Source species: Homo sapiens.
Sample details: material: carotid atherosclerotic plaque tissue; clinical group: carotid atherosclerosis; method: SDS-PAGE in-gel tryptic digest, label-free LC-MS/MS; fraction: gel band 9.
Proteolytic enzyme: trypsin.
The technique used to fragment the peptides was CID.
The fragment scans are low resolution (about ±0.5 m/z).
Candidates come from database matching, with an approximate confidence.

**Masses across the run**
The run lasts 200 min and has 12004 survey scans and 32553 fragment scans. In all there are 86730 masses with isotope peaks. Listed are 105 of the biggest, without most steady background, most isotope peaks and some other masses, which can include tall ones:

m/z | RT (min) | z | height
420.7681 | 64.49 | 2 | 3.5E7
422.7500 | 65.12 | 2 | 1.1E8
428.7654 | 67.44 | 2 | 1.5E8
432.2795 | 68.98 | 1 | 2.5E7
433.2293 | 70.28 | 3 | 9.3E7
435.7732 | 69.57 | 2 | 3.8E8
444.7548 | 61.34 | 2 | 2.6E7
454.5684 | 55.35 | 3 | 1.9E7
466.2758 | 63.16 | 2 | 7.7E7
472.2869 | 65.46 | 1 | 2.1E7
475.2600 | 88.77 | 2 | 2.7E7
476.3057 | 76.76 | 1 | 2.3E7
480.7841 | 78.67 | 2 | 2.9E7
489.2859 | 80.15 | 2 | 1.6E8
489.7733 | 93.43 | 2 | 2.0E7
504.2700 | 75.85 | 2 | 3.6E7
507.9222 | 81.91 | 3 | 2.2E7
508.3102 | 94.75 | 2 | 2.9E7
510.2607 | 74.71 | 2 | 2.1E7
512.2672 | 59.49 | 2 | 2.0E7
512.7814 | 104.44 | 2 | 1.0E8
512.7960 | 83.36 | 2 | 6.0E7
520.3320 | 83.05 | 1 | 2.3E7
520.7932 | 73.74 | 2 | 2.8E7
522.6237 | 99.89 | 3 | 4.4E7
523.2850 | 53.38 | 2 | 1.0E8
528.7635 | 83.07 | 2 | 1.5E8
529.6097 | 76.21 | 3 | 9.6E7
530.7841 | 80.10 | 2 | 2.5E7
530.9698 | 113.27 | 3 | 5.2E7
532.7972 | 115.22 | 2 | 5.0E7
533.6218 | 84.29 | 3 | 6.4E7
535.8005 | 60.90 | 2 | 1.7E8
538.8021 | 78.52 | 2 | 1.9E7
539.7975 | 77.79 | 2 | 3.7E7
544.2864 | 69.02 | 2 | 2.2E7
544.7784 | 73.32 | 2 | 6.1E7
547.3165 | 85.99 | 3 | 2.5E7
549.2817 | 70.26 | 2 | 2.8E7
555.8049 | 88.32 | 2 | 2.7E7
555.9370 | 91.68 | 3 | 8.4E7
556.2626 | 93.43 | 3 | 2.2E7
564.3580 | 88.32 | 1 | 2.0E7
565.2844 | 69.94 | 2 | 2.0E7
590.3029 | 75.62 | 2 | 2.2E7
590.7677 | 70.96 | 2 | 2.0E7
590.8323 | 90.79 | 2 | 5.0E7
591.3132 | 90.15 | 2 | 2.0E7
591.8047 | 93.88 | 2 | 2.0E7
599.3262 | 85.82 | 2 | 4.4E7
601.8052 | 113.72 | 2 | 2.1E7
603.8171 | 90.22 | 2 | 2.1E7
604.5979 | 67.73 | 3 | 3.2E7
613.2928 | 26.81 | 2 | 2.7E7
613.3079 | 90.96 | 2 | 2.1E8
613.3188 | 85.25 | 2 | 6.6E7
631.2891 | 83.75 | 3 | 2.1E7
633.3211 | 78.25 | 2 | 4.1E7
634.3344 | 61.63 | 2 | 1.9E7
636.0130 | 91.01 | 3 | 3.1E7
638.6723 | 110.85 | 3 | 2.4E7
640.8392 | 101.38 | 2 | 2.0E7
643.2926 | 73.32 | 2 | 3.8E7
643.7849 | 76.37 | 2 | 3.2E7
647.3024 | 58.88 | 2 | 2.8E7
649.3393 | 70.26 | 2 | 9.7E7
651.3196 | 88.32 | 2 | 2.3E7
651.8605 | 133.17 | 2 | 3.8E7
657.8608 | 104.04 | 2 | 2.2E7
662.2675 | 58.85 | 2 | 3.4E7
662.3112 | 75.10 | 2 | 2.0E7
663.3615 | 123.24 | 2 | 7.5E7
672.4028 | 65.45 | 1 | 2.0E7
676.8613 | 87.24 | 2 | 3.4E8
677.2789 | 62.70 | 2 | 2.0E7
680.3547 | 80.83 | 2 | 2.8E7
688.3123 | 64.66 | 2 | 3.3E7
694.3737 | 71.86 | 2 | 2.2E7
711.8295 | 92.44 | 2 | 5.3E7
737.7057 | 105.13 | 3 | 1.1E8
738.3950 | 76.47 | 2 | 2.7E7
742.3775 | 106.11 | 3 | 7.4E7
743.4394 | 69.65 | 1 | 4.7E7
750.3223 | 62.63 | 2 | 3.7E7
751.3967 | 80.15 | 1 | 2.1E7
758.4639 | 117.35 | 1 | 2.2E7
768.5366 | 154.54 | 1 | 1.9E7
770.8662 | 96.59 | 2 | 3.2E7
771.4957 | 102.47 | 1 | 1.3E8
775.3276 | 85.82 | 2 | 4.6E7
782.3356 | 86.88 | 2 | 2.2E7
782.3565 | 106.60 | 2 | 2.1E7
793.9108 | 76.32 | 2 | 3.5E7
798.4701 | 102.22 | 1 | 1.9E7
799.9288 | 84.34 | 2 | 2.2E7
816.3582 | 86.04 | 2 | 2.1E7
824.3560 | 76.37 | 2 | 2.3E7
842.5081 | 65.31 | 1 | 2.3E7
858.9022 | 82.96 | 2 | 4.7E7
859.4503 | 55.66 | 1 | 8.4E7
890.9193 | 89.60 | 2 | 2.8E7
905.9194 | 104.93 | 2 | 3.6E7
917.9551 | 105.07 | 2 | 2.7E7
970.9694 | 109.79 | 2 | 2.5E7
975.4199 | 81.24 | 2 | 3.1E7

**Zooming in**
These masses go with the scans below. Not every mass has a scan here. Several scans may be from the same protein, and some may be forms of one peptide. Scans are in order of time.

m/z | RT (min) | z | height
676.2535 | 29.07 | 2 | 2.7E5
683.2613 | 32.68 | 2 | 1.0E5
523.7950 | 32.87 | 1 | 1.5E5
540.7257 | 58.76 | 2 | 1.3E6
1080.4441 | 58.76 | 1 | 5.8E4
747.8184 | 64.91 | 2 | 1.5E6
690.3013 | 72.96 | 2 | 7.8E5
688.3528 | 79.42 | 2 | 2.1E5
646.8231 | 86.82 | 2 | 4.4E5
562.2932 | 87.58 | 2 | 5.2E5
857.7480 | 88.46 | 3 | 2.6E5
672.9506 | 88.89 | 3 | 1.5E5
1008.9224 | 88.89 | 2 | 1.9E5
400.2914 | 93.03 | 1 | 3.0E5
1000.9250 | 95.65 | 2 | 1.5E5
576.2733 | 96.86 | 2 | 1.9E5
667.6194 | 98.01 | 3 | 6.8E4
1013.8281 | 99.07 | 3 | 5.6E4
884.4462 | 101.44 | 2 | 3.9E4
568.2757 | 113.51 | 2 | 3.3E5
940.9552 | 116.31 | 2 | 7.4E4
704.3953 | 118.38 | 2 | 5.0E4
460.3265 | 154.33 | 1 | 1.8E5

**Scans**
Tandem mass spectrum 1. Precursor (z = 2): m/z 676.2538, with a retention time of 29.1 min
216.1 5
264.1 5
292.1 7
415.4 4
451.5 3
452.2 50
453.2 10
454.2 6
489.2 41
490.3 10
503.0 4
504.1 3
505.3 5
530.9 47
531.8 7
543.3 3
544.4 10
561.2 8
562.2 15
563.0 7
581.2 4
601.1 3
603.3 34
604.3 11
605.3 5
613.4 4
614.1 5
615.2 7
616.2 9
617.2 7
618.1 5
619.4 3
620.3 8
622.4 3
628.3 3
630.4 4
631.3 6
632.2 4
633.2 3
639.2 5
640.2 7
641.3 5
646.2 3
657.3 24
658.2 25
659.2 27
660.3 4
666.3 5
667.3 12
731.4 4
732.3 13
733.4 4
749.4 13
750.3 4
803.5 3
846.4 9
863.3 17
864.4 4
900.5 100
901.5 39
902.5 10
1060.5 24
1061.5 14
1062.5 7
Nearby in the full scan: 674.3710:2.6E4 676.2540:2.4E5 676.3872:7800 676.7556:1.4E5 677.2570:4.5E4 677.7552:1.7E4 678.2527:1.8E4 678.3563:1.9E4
Fragment assignments: y8 = 900.5 | b3 = 452.2 | y9^2 = 530.9 | y4 = 489.2 | y8 13C = 901.5 | y5 = 603.3 | y9 = 1060.5 | b7 = 863.3 | y9 13C = 1061.5 | b6 = 749.4 | y6 = 732.3 | parent-H2O^2 = 667.3 | y5 13C = 604.3 | y4 13C = 490.3 | b3 13C = 453.2 | b7-NH3 = 846.4 | b5 = 620.3 | b2 = 292.1 | a2 = 264.1 | b6 13C = 750.3 | b7 13C = 864.4 | y6 13C = 733.4 | y7 = 803.5
Ranking:
1. C(+57.02)MC(+57.02)PAENPGC(+57.02)R | firm

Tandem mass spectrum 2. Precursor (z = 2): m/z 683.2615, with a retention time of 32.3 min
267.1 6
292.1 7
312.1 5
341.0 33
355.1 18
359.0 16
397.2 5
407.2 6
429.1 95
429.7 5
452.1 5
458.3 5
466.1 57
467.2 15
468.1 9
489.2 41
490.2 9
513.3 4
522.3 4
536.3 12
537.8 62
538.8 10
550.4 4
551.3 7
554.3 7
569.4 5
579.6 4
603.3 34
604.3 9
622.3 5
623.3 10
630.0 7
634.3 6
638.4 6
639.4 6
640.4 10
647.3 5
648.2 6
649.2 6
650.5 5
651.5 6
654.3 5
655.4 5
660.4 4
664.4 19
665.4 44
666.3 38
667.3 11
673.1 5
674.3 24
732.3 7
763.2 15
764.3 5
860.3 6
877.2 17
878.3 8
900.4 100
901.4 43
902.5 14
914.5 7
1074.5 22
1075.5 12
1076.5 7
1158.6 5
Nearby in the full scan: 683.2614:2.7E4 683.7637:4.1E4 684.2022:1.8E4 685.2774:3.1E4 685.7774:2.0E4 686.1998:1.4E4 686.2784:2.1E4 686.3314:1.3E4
Compared with scan 1, this peptide measures about 14.02 Da heavier. Recurring here: scan 1's b2, y4, y5, y6 and y8. Shifted by that mass: scan 1's b3 to 466.1, b5 to 634.3, b6 to 763.2, b7 to 877.2, y9 to 1074.5.
Fragment assignments: y8 = 900.4 | y9^2 = 537.8 | b3 = 466.1 | y8 13C = 901.4 | y4 = 489.2 | y5 = 603.3 | parent-H2O^2 = 674.3 | y9 = 1074.5 | b7 = 877.2 | b3 13C = 467.2 | b6 = 763.2 | y9 13C = 1075.5 | y5 13C = 604.3 | y4 13C = 490.2 | b7 13C = 878.3 | y6 = 732.3 | b2 = 292.1 | b7-NH3 = 860.3 | b5 = 634.3 | b6 13C = 764.3
Ranking:
1. C(+57.02)MC(+71.04)PAENPGC(+57.02)R | good

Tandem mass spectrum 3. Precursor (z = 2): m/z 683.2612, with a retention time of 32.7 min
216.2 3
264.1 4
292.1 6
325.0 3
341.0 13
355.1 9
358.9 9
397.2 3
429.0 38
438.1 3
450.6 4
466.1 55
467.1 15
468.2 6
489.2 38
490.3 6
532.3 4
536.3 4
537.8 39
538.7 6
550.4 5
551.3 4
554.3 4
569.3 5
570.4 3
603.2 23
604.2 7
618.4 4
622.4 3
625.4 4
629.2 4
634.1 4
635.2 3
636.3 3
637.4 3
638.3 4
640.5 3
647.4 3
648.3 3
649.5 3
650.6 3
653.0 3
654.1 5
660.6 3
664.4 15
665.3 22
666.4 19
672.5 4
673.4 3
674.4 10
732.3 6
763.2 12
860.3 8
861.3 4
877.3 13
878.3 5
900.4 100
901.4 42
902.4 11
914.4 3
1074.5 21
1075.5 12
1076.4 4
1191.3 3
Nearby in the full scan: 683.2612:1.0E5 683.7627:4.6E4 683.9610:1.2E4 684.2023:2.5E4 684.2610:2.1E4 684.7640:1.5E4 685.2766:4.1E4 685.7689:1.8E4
Same precursor as scan 2 and at about the same time. The peaks in common include that scan's b6, b7, y4, y5, y6, y8, y9 and y9^2.
Fragment assignments: y8 = 900.4 | b3 = 466.1 | y8 13C = 901.4 | y9^2 = 537.8 | y4 = 489.2 | y5 = 603.2 | y9 = 1074.5 | b3 13C = 467.1 | b7 = 877.3 | b6 = 763.2 | y9 13C = 1075.5 | parent-H2O^2 = 674.4 | b7-NH3 = 860.3 | y5 13C = 604.2 | y6 = 732.3 | b2 = 292.1 | y4 13C = 490.3 | b7 13C = 878.3 | a2 = 264.1 | b5 = 634.1 | b7-NH3 13C = 861.3 | b10 = 1191.3 | a3 = 438.1
Ranking:
1. C(+57.02)MC(+71.04)PAENPGC(+57.02)R | good

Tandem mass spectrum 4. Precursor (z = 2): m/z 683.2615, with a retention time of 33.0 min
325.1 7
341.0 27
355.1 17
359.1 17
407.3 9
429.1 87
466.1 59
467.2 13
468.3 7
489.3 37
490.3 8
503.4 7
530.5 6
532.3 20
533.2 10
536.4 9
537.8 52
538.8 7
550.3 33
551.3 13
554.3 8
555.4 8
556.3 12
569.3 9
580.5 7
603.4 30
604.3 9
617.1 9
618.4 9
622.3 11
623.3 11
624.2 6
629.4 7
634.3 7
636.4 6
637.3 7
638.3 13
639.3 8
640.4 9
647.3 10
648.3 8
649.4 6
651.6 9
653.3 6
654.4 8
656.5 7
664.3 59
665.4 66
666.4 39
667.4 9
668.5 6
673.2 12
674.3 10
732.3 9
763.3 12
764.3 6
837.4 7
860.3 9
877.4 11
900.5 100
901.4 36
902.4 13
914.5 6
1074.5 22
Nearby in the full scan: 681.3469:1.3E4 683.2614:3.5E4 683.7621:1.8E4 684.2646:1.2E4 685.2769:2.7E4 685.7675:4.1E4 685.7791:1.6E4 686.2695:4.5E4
Same precursor as scan 2. A modification may sit on another residue here, which would move the fragments between the two sites. Recurring here: that scan's b3, b5, b6, b7, y4, y5, y6 and y8.
Fragment assignments: y8 = 900.5 | b3 = 466.1 | y4 = 489.3 | y8 13C = 901.4 | y5 = 603.4 | b3 13C = 467.2 | b6 = 763.3 | b7 = 877.4 | y6 = 732.3 | b7-NH3 = 860.3 | y5 13C = 604.3 | y4 13C = 490.3 | b5 = 634.3 | b6 13C = 764.3
Ranking:
1. C(+71.04)MC(+57.02)PAENPGC(+57.02)R | fair

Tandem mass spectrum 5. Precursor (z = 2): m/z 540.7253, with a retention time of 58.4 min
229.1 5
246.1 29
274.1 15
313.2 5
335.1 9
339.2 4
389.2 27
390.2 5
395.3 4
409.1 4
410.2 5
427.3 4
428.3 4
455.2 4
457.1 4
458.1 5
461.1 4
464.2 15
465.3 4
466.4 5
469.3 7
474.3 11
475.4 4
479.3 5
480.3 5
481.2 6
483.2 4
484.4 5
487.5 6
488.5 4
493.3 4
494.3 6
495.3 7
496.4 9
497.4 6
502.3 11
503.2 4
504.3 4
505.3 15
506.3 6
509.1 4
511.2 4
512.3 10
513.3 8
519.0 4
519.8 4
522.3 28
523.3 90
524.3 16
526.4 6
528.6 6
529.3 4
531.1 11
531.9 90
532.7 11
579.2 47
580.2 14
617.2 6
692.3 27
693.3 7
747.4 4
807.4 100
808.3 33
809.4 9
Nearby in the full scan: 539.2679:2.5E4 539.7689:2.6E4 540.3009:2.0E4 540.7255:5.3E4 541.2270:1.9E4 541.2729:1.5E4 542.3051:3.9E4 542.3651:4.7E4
Fragment assignments: y6 = 807.4 | parent-H2O^2 = 531.9 | y4 = 579.2 | y6 13C = 808.3 | a2 = 246.1 | b3 = 389.2 | y5 = 692.3 | b2 = 274.1 | y3 = 464.2 | y4 13C = 580.2 | b4 = 502.3 | y2 = 335.1 | y5 13C = 693.3 | b5 = 617.2 | b3 13C = 390.2 | b4 13C = 503.2 | y3 13C = 465.3
Ranking:
1. C(+57.02)LDIDEC(+57.02)R | firm

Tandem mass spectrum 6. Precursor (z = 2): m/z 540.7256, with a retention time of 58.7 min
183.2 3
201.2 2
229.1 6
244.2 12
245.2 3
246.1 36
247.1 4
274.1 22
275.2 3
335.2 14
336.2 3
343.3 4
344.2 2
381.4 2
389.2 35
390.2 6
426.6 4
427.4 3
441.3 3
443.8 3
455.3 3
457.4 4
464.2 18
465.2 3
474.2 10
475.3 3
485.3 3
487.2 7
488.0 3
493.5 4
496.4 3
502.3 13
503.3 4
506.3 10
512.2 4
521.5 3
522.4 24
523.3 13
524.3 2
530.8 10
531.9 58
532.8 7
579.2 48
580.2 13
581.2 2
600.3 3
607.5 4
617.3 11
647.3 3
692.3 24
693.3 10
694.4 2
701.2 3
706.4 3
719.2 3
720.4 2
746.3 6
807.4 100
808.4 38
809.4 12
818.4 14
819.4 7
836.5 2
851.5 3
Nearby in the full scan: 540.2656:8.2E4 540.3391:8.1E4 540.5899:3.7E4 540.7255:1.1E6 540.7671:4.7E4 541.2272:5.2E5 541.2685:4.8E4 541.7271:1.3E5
Same precursor as scan 5 and at about the same time. Recurring here: scan 5's b3, b4, b5, y2, y3, y4, y5 and y6.
Fragment assignments: y6 = 807.4 | parent-H2O^2 = 531.9 | y4 = 579.2 | y6 13C = 808.4 | a2 = 246.1 | b3 = 389.2 | y5 = 692.3 | b2 = 274.1 | y3 = 464.2 | y2 = 335.2 | b4 = 502.3 | y4 13C = 580.2 | b5 = 617.3 | y5 13C = 693.3 | a4 = 474.2 | b6 = 746.3 | b3 13C = 390.2 | b4 13C = 503.3 | y3 13C = 465.2
Ranking:
1. C(+57.02)LDIDEC(+57.02)R | firm

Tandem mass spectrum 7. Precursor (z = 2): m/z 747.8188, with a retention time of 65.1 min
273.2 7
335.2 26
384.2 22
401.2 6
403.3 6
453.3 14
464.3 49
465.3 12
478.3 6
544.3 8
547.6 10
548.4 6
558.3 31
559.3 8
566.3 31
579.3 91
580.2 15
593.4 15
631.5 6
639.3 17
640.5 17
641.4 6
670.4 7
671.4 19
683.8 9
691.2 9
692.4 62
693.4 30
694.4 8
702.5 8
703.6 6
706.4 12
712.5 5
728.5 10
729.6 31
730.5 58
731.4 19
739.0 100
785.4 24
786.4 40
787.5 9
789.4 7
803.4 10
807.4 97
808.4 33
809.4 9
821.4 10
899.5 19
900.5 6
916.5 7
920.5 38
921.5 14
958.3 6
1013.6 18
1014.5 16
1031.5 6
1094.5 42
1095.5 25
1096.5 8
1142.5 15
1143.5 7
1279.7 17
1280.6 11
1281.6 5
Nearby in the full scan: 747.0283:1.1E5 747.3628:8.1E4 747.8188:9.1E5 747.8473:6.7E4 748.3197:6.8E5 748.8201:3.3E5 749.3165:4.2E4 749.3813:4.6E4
Compared with scan 6, this peptide measures about 414.19 Da heavier. Recurring here: scan 6's y2, y3, y4, y5 and y6. Shifted by that mass: that scan's b3 to 803.4 (b7 here), b4 to 916.5 (b8 here), b5 to 1031.5 (b9 here).
Fragment assignments: parent-H2O^2 = 739.0 | y6 = 807.4 | y4 = 579.3 | y5 = 692.4 | y3 = 464.3 | y8 = 1094.5 | b7-NH3 = 786.4 | y7 = 920.5 | y6 13C = 808.4 | b5-NH3 = 558.3 | y5 13C = 693.4 | y2 = 335.2 | y8 13C = 1095.5 | b7-H2O = 785.4 | b4-NH3 = 384.2 | b6-NH3 = 671.4 | b8-NH3 = 899.5 | b9-H2O = 1013.6 | y10 = 1279.7 | b10-H2O = 1142.5 | y4 13C = 580.2 | y7 13C = 921.5 | y3 13C = 465.3 | y10 13C = 1280.6 | b7 = 803.4 | b7-NH3 13C = 787.5 | y11^2 = 683.8 | b5-NH3 13C = 559.3 | b6-H2O = 670.4 | b3 = 273.2 | b8 = 916.5 | y6-H2O = 789.4 | b9 = 1031.5 | y10-H2O^2 = 631.5 | b8-NH3 13C = 900.5 | b4 = 401.2
Ranking:
1. QSGQC(+71.04)LDIDEC(+57.02)R | good

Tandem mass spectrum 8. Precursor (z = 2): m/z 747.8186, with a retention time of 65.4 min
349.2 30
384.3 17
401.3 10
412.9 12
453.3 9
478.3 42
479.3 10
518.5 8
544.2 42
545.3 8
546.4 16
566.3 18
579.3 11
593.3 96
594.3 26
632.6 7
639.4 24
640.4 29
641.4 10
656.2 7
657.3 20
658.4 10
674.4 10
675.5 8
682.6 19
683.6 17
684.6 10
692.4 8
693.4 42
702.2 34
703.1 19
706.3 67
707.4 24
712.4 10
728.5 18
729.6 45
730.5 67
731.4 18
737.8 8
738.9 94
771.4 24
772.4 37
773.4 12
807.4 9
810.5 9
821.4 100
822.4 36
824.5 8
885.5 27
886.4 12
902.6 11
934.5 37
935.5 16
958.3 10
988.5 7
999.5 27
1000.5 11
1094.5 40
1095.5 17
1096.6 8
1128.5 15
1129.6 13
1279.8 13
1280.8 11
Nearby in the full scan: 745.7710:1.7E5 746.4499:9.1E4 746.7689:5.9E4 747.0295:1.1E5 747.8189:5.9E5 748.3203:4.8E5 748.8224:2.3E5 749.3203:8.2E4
Fragment assignments: y6 = 821.4 | y4 = 593.3 | parent-H2O^2 = 738.9 | y5 = 706.3 | b5-NH3 = 544.2 | y3 = 478.3 | y8 = 1094.5 | y7 = 934.5 | y6 13C = 822.4 | y2 = 349.2 | y10^2 = 640.4 | b8-NH3 = 885.5 | b9-H2O = 999.5 | y4 13C = 594.3 | b7-H2O = 771.4 | y5 13C = 707.4 | b6-NH3 = 657.3 | y8 13C = 1095.5 | b4-NH3 = 384.3 | y7 13C = 935.5 | b10-H2O = 1128.5 | b10-H2O 13C = 1129.6 | b8-NH3 13C = 886.4 | b8 = 902.6 | b9-H2O 13C = 1000.5 | y3 13C = 479.3 | b6-NH3 13C = 658.4 | b4 = 401.3 | b6 = 674.4 | b5-NH3 13C = 545.3 | b6-H2O = 656.2
Ranking:
1. QSGQC(+57.02)LDIDEC(+71.04)R | fair

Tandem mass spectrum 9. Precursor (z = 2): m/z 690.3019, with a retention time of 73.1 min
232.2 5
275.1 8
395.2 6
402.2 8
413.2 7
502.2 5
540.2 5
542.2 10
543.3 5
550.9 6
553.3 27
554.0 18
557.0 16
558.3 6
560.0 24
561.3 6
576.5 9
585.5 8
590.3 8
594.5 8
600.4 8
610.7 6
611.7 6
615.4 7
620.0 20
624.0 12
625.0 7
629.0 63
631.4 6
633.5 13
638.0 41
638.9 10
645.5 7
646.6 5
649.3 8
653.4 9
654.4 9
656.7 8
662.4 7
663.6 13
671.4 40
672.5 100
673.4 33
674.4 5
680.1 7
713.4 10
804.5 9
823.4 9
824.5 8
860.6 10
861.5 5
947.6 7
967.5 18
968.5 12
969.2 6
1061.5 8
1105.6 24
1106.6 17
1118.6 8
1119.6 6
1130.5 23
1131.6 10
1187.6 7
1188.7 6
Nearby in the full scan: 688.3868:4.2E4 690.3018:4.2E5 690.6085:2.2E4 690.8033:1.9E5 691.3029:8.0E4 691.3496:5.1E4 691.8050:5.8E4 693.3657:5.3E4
Fragment assignments: y10^2 = 553.3 | y10 = 1105.6 | b10-H2O = 1130.5 | y10 13C = 1106.6 | b10-H2O 13C = 1131.6 | b5 = 576.5 | y7 = 804.5 | b2 = 275.1 | y5 = 590.3 | a6 = 649.3 | b11-H2O = 1187.6 | b11-H2O 13C = 1188.7 | b5-H2O = 558.3 | y2 = 232.2
Ranking:
1. C(+57.02)NPGFTLNEDGR | speculative

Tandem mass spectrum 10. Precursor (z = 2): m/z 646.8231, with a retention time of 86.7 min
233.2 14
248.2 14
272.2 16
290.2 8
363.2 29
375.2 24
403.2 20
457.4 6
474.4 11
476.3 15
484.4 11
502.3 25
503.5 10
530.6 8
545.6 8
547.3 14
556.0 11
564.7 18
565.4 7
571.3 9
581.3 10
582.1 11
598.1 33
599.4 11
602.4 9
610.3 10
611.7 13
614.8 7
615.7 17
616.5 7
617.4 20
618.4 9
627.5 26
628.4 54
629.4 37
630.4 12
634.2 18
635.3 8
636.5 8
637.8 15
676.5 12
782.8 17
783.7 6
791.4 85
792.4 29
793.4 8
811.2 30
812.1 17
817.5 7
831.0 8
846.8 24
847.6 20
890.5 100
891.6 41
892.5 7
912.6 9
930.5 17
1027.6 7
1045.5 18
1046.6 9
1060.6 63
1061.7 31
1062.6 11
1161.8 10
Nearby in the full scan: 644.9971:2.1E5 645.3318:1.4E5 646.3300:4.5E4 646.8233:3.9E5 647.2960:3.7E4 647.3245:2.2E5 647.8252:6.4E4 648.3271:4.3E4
Fragment assignments: y8 = 890.5 | y7 = 791.4 | y10 = 1060.6 | y8 13C = 891.6 | y10 13C = 1061.7 | y7 13C = 792.4 | y3 = 363.2 | b5 = 502.3 | a4 = 375.2 | b6 = 617.4 | b4 = 403.2 | b10 = 1045.5 | b9 = 930.5 | b3-H2O = 272.2 | parent-H2O^2 = 637.8 | y4 = 476.3 | y5 = 547.3 | y2 = 248.2 | b2 = 233.2 | y6 = 676.5 | b5-H2O = 484.4 | a5 = 474.4 | y11 = 1161.8 | b5 13C = 503.5 | b10 13C = 1046.6 | b9-H2O = 912.6 | b6 13C = 618.4 | b3 = 290.2 | b10-H2O = 1027.6 | b8 = 817.5
Ranking:
1. MTGLVDEAIDTK | firm

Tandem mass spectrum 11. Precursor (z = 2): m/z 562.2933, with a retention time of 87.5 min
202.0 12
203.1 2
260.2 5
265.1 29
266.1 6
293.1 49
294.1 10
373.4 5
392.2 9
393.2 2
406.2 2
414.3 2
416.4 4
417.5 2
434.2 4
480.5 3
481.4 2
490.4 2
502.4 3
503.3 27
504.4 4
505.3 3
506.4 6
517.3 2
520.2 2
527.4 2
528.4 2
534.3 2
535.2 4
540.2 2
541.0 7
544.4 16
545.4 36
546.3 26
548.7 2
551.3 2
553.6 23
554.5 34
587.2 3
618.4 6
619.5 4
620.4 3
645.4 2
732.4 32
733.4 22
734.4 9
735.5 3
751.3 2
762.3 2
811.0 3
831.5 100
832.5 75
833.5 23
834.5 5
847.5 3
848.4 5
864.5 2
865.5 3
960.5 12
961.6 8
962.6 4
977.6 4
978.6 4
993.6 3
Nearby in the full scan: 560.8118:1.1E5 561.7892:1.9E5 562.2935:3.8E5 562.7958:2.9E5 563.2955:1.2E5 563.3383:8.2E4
Fragment assignments: parent-H2O^2 = 553.6 | b8-NH3 = 960.5 | b8-NH3 13C = 961.6 | b5 = 618.4 | y4 = 506.4 | y2 = 260.2 | b7-NH3 = 847.5 | b7 = 864.5
Ranking:
1. ESC(+71.04)NLFVLK | tentative

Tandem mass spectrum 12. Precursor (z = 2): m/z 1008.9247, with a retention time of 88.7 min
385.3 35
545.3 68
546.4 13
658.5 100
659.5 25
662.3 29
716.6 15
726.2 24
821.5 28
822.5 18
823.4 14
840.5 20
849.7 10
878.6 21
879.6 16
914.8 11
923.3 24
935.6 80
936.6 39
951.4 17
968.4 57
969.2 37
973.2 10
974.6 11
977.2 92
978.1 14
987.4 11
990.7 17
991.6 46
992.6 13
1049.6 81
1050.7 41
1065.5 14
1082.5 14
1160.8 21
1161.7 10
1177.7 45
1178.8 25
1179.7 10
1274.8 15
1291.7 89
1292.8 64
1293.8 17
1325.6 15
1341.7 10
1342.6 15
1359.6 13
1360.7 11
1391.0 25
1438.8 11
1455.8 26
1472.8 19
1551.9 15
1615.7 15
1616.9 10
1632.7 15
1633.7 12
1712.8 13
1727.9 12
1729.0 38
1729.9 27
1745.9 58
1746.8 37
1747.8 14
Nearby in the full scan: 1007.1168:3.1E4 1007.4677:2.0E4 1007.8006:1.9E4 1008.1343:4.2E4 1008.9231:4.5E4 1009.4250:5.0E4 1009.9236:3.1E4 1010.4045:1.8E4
Fragment assignments: y5 = 658.5 | y11 = 1291.7 | y9 = 1049.6 | y8 = 935.6 | y4 = 545.3 | y11 13C = 1292.8 | b15 = 1745.9 | b8 = 968.4 | y10 = 1177.7 | y9 13C = 1050.7 | y8 13C = 936.6 | b8 13C = 969.2 | b15 13C = 1746.8 | y3 = 385.3 | y6 = 821.5 | y10 13C = 1178.8 | y5 13C = 659.5 | y15^2 = 923.3 | b6 = 726.2 | y7 = 878.6 | b7 = 840.5 | b13 = 1472.8 | y6 13C = 822.5 | b8-NH3 = 951.4 | b14-NH3 = 1615.7 | b14 = 1632.7 | y11-NH3 = 1274.8 | b12-NH3 = 1342.6 | b9 = 1082.5 | b9-NH3 = 1065.5 | b12 = 1359.6 | y4 13C = 546.4 | b15-H2O = 1727.9 | b14 13C = 1633.7 | b12 13C = 1360.7 | y14^2 = 849.7 | b14-NH3 13C = 1616.9
Ranking:
1. GDM(+15.99)M(+15.99)C(+57.02)VNQNGGYLC(+57.02)IPR | firm

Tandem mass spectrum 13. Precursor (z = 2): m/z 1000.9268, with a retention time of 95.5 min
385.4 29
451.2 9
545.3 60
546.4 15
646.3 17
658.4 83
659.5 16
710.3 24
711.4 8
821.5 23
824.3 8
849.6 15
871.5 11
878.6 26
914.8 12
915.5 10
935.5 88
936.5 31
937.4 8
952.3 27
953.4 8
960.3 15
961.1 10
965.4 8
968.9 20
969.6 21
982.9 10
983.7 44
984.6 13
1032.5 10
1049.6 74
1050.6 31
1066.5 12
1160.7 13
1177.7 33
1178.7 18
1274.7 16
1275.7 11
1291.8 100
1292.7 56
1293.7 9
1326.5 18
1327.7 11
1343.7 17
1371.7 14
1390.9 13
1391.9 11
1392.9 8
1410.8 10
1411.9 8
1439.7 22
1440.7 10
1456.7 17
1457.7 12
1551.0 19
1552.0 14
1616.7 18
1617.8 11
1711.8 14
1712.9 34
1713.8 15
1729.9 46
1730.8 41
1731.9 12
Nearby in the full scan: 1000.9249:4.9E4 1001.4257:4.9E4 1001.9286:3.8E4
Against scan 12, the neutral mass is about 16.00 Da lighter. The peaks in common include that scan's y5, y6, y7, y8, y9, y10, y11 and y14^2. Shifted by that mass: that scan's b6 to 710.3, b7 to 824.3, b8 to 952.3, b9 to 1066.5, b12 to 1343.7.
Fragment assignments: y11 = 1291.8 | y8 = 935.5 | y5 = 658.4 | y9 = 1049.6 | y4 = 545.3 | y11 13C = 1292.7 | b15 = 1729.9 | b15 13C = 1730.8 | y10 = 1177.7 | y9 13C = 1050.6 | y8 13C = 936.5 | y3 = 385.4 | b8 = 952.3 | y7 = 878.6 | b6 = 710.3 | y6 = 821.5 | b13-NH3 = 1439.7 | y10 13C = 1178.7 | b14 = 1616.7 | b12-NH3 = 1326.5 | y11^2 = 646.3 | b13 = 1456.7 | b12 = 1343.7 | y5 13C = 659.5 | y11-NH3 = 1274.7 | y4 13C = 546.4 | y14^2 = 849.6 | b15-H2O = 1711.8 | y10-NH3 = 1160.7 | y12 = 1390.9 | b9 = 1066.5 | b13 13C = 1457.7 | y11-NH3 13C = 1275.7 | y12 13C = 1391.9 | b12-NH3 13C = 1327.7 | b14 13C = 1617.8 | b13-NH3 13C = 1440.7 | y9-NH3 = 1032.5 | b4 = 451.2 | b8 13C = 953.4 | b6 13C = 711.4 | b7 = 824.3
Ranking:
1. GDMM(+15.99)C(+57.02)VNQNGGYLC(+57.02)IPR | fair
2. GDM(+15.99)MC(+57.02)VNQNGGYLC(+57.02)IPR | speculative
These differ only in where the modification sits.

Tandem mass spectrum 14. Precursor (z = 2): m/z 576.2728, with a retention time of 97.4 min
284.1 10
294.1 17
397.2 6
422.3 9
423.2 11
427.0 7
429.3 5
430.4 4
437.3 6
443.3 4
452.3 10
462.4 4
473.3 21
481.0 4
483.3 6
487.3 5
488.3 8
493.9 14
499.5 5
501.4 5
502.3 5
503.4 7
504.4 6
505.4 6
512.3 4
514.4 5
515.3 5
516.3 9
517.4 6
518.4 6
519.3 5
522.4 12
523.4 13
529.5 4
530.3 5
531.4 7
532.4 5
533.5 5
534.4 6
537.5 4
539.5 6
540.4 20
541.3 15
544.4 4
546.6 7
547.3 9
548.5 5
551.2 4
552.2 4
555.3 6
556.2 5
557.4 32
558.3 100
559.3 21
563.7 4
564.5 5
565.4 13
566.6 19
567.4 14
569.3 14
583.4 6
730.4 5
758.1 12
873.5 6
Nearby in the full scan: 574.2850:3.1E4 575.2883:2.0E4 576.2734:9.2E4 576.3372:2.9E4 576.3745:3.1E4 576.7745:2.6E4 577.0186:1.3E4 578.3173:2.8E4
Fragment assignments: y2 = 294.1 | y4 = 569.3 | b6-H2O = 565.4 | b3 = 284.1 | b5-H2O = 452.3 | y3 = 422.3 | b6 = 583.4 | b7 = 730.4 | y4-NH3 = 552.2 | y4-H2O = 551.2
Ranking:
1. SVPADIFQM(+15.99)Q | fair

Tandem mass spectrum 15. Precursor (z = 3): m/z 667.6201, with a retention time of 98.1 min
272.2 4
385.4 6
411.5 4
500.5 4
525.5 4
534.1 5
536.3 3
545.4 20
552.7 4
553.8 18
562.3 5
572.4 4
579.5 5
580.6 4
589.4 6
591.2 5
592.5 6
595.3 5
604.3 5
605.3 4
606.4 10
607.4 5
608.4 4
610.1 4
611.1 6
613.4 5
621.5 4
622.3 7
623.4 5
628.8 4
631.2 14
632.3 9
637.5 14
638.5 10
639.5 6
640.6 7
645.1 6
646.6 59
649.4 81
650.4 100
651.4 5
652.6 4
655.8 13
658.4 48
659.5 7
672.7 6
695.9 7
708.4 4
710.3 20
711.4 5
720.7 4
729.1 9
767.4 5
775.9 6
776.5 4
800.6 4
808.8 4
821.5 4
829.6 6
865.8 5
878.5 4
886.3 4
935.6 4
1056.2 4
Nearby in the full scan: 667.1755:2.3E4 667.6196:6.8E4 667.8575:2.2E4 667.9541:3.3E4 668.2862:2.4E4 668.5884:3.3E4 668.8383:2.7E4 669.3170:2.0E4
Relative to scan 12, the neutral mass is about 16.00 Da lighter. The peaks in common include scan 12's y3, y4, y5, y6, y7 and y8. Shifted by that mass: scan 12's b6 to 710.3.
Fragment assignments: y11^2 = 646.6 | y5 = 658.4 | y4 = 545.4 | b6 = 710.3 | b13^2 = 729.1 | y12^2 = 695.9 | y5 13C = 659.5 | b5 = 611.1 | y13^2 = 775.9 | y10^2 = 589.4 | y3 = 385.4 | b6 13C = 711.4 | y8 = 935.6 | y2 = 272.2 | y7 = 878.5 | y6 = 821.5
Ranking:
1. GDM(+15.99)MC(+57.02)VNQNGGYLC(+57.02)IPR | tentative
2. GDMM(+15.99)C(+57.02)VNQNGGYLC(+57.02)IPR | tentative
These differ only in where the modification sits.

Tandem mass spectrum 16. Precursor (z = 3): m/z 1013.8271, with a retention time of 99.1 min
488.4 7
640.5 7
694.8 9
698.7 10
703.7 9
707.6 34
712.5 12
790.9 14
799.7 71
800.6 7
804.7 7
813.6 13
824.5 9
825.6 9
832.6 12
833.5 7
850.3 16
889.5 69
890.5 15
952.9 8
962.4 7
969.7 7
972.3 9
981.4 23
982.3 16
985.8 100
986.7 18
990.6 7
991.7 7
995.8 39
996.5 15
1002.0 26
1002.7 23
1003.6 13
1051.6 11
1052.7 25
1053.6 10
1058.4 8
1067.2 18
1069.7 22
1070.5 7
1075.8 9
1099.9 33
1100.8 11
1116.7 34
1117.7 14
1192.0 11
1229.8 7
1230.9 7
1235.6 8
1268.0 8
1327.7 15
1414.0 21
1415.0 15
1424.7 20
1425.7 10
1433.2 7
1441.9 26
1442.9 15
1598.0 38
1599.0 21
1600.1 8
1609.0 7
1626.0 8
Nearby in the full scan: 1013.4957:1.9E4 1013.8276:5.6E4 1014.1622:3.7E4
Fragment assignments: y15^2 = 799.7 | y8 = 889.5 | y21^2 = 1099.9 | b14 = 1441.9 | b10-NH3 = 1052.7 | y9 = 1002.7 | b10 = 1069.7 | b21-H2O^2 = 1067.2 | b14 13C = 1442.9 | y8 13C = 890.5 | y26^2 = 1327.7 | y9 13C = 1003.6 | b16^2 or a8 = 813.6 | b14-H2O^2 = 712.5 | y7 = 832.6 | y23^2 = 1192.0 | b10-H2O or y20^2 = 1051.6 | b10-NH3 13C = 1053.6 | b8-NH3 = 824.5 | b16 = 1626.0 | b25-H2O^2 = 1268.0 | b10 13C = 1070.5 | b16-H2O^2 = 804.7 | b16-NH3 = 1609.0 | b6-NH3 = 640.5 | b19^2 = 962.4 | y4 = 488.4 | b28^2 = 1433.2 | y7 13C = 833.5
Ranking:
1. QEKPSSPSPMPSSTPSPSLN(+0.98)LGNTEEAIR | tentative
2. QEKPSSPSPMPSSTPSPSLNLGN(+0.98)TEEAIR | speculative
3. QEKPSSPSPMPSSTPSPSLNLGNTEEAIR isolated at M+1 | speculative

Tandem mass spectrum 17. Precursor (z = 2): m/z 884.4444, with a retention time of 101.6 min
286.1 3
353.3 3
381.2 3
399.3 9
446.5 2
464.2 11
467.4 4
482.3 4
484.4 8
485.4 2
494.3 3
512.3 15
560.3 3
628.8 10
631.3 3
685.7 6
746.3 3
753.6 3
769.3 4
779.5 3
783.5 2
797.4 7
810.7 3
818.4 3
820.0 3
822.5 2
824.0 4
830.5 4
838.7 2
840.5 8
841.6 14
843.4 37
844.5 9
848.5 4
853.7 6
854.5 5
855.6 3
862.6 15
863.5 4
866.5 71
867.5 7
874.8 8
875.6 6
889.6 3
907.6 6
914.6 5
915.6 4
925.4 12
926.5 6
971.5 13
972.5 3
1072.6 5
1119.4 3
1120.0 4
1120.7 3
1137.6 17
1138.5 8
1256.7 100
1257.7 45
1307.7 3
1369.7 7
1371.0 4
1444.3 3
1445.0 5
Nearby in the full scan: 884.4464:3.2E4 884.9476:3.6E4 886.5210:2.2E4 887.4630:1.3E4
Fragment assignments: y13 = 1256.7 | y13 13C = 1257.7 | y8 = 843.4 | b5 = 512.3 | y10 = 971.5 | b10 = 925.4 | y13^2 = 628.8 | y8 13C = 844.5 | b4 = 399.3 | a5 = 484.4 | b8 = 797.4 | y14 = 1369.7 | b10 13C = 926.5 | b10-H2O = 907.6 | y9 = 914.6 | b9 = 854.5 | y11 = 1072.6 | y9 13C = 915.6 | b8-H2O = 779.5 | y10 13C = 972.5 | b14 = 1307.7 | b4-H2O = 381.2 | y5 = 560.3 | y7 = 746.3 | b9 13C = 855.6 | b3 = 286.1 | b5-H2O = 494.3
Ranking:
1. N(+0.98)GLLLPSTGAPGEVGDNR | good

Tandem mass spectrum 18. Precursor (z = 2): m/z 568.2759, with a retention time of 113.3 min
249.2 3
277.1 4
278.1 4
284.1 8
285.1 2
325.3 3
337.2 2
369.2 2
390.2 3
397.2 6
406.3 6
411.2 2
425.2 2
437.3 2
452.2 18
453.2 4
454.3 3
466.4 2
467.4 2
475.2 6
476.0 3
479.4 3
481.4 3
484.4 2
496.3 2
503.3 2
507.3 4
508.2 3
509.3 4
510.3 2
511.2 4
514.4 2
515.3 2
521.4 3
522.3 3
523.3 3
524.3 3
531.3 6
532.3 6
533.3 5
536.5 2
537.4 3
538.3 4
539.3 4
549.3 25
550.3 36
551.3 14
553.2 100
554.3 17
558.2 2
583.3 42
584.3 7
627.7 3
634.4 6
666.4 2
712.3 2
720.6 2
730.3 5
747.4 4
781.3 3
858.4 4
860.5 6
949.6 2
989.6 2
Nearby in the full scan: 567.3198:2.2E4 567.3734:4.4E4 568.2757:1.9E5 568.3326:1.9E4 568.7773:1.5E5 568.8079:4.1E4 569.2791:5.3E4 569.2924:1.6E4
Fragment assignments: y4 = 553.2 | b6 = 583.3 | b5-H2O = 452.2 | y4 13C = 554.3 | b3 = 284.1 | b6 13C = 584.3 | y3 = 406.3 | b7 = 730.3 | y2 = 278.1 | b5-H2O 13C = 453.2 | b8 = 858.4 | y6 = 781.3 | b7-H2O = 712.3
Ranking:
1. SVPADIFQMQ | firm

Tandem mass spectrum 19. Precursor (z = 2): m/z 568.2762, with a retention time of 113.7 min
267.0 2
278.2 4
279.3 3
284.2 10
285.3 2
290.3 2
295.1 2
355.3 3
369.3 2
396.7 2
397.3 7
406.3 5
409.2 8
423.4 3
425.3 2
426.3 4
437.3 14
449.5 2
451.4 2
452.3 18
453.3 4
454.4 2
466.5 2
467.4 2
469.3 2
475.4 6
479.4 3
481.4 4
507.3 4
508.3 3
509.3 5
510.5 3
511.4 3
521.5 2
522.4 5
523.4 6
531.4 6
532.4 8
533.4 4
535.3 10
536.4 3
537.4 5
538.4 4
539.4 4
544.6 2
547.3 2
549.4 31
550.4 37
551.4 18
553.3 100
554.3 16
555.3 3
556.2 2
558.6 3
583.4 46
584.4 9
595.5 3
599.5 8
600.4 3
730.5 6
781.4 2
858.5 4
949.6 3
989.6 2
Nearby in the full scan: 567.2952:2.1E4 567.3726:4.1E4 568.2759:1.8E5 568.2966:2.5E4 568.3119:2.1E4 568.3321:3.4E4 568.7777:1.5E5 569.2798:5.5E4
The same precursor as scan 18 and at about the same time. The peaks in common include scan 18's b3, b6, b7, b8, y2, y3, y4 and y6.
Fragment assignments: y4 = 553.3 | b6 = 583.4 | b5-H2O = 452.3 | y4 13C = 554.3 | b3 = 284.2 | y4-H2O = 535.3 | b6 13C = 584.4 | b7 = 730.5 | y3 = 406.3 | b8 = 858.5 | b5-H2O 13C = 453.3 | y2 = 278.2 | y4-H2O 13C = 536.4 | b4 = 355.3 | y6 = 781.4 | b9 = 989.6
Ranking:
1. SVPADIFQMQ | firm

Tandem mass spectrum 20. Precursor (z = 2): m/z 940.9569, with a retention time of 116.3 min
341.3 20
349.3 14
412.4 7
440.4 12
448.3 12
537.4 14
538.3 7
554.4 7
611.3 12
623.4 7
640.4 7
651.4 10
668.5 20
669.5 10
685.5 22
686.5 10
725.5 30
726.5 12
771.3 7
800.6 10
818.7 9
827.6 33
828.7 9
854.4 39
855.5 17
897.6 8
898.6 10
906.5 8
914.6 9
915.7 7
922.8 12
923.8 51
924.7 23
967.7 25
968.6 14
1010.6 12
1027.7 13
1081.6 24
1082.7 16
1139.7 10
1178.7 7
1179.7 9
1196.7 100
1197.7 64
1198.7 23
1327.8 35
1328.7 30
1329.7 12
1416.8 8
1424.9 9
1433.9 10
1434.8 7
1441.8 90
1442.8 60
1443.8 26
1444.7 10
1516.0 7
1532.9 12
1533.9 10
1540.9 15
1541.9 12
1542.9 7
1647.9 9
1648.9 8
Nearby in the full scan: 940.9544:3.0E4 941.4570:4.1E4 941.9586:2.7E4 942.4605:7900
Fragment assignments: y10 = 1196.7 | y12 = 1441.8 | y10 13C = 1197.7 | y12 13C = 1442.8 | y7 = 854.4 | y11 = 1327.8 | y14^2 = 827.6 | y11 13C = 1328.7 | y6 = 725.5 | y8 = 967.7 | y9 = 1081.6 | b6 = 685.5 | b6-NH3 = 668.5 | b3 = 341.3 | y7 13C = 855.5 | y9 13C = 1082.7 | y13 = 1540.9 | b5-NH3 = 537.4 | y8 13C = 968.6 | y3 = 349.3 | b9 = 1027.7 | y5 = 611.3 | y4 = 448.3 | y6 13C = 726.5 | b13 = 1532.9 | b9-NH3 = 1010.6 | b4 = 440.4 | y13 13C = 1541.9 | b7 = 800.6 | b13 13C = 1533.9 | b12 = 1433.9 | b6 13C = 686.5 | b6-NH3 13C = 669.5 | b10-NH3 = 1139.7 | b14 = 1647.9 | y10-NH3 = 1179.7 | b8 = 914.6 | b12-NH3 = 1416.8 | b14 13C = 1648.9 | b8-NH3 = 897.6 | b5 = 554.4 | y10-H2O = 1178.7 | y13^2 = 771.3 | b13-NH3 = 1516.0 | b12 13C = 1434.8 | b5-NH3 13C = 538.3 | a4 = 412.4
Ranking:
1. LNLVNMN(+0.98)NIENYVDSK | good
2. LNLVNMNN(+0.98)IENYVDSK | speculative
These differ only in where the modification sits.

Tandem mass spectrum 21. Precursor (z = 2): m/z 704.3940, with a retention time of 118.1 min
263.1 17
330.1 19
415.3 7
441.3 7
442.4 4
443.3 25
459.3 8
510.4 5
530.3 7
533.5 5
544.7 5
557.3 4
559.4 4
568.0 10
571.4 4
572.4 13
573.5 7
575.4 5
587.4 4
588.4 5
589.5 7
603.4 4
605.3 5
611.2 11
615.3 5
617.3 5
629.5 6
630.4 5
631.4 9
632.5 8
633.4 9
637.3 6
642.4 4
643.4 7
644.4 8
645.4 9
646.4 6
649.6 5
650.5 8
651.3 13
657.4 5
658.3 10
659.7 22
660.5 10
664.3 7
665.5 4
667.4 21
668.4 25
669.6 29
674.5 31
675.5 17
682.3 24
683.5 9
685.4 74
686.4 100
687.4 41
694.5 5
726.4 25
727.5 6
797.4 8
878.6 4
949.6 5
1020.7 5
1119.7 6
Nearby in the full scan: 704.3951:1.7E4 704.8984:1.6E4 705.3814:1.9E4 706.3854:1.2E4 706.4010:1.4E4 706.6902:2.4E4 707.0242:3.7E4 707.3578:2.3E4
Fragment assignments: y8 = 726.4 | b7 = 682.3 | b6 = 611.2 | b7 13C = 683.5 | y5 = 459.3 | y9 = 797.4 | y5-H2O = 441.3 | y6 = 530.3 | b7-H2O = 664.3 | y7 = 629.5 | y8 13C = 727.5 | b12 = 1119.7 | b11 = 1020.7 | b5 = 510.4 | b10 = 949.6 | b9 = 878.6
Ranking:
1. AIPDLTAPVAAVQAA | good

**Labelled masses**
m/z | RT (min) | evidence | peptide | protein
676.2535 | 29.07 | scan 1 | C(+57.02)MC(+57.02)PAENPGC(+57.02)R | FBLN5
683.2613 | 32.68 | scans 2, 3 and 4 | C(+57.02)MC(+71.04)PAENPGC(+57.02)R | FBLN5
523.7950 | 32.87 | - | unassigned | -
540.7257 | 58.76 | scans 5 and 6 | C(+57.02)LDIDEC(+57.02)R | FBLN5
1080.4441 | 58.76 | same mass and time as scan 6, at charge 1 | C(+57.02)LDIDEC(+57.02)R | FBLN5
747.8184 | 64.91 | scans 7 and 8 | QSGQC(+71.04)LDIDEC(+57.02)R | FBLN5
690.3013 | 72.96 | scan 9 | C(+57.02)NPGFTLNEDGR (only a guess) | FBLN5, if the peptide is right
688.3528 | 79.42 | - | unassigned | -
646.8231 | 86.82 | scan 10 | MTGLVDEAIDTK | VCL
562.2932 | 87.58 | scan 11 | ESC(+71.04)NLFVLK (only a guess) | MMP2, if the peptide is right
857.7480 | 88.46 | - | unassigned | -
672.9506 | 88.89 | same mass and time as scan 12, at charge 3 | GDM(+15.99)M(+15.99)C(+57.02)VNQNGGYLC(+57.02)IPR | FBLN5
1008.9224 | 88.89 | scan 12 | GDM(+15.99)M(+15.99)C(+57.02)VNQNGGYLC(+57.02)IPR | FBLN5
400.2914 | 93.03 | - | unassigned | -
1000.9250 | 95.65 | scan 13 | GDMM(+15.99)C(+57.02)VNQNGGYLC(+57.02)IPR (site uncertain) | FBLN5
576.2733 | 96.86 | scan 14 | SVPADIFQM(+15.99)Q (uncertain) | FBLN5, if the peptide is right
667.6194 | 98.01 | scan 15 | GDM(+15.99)MC(+57.02)VNQNGGYLC(+57.02)IPR (site uncertain) | FBLN5
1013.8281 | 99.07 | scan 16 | QEKPSSPSPMPSSTPSPSLN(+0.98)LGNTEEAIR (only a guess) | CAVIN2, if the peptide is right
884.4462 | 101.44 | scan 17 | N(+0.98)GLLLPSTGAPGEVGDNR | FGL2
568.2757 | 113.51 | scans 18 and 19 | SVPADIFQMQ | FBLN5
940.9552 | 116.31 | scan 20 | LNLVNMN(+0.98)NIENYVDSK (site uncertain) | FGL2
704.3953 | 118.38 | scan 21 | AIPDLTAPVAAVQAA | VCL
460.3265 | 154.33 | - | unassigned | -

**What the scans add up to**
- Scans 1, 2, 3, 5, 6, 7, 12, 13, 15, 18 and 19: 5 peptides of Fibulin-5 (FBLN5, Q9UBX5). These scans cover residues 36-47, 55-71, 332-342 and 360-369 of its 448 residues. Scans 4, 8, 9 and 14 may belong here too.
- Scans 10 and 21: 2 peptides of Vinculin (VCL, P18206). These scans cover residues 36-50 and 709-720 of its 1134 residues.
- Scans 17 and 20: 2 peptides of Fibroleukin (FGL2, Q14314). These scans cover residues 112-129 and 161-176 of its 439 residues.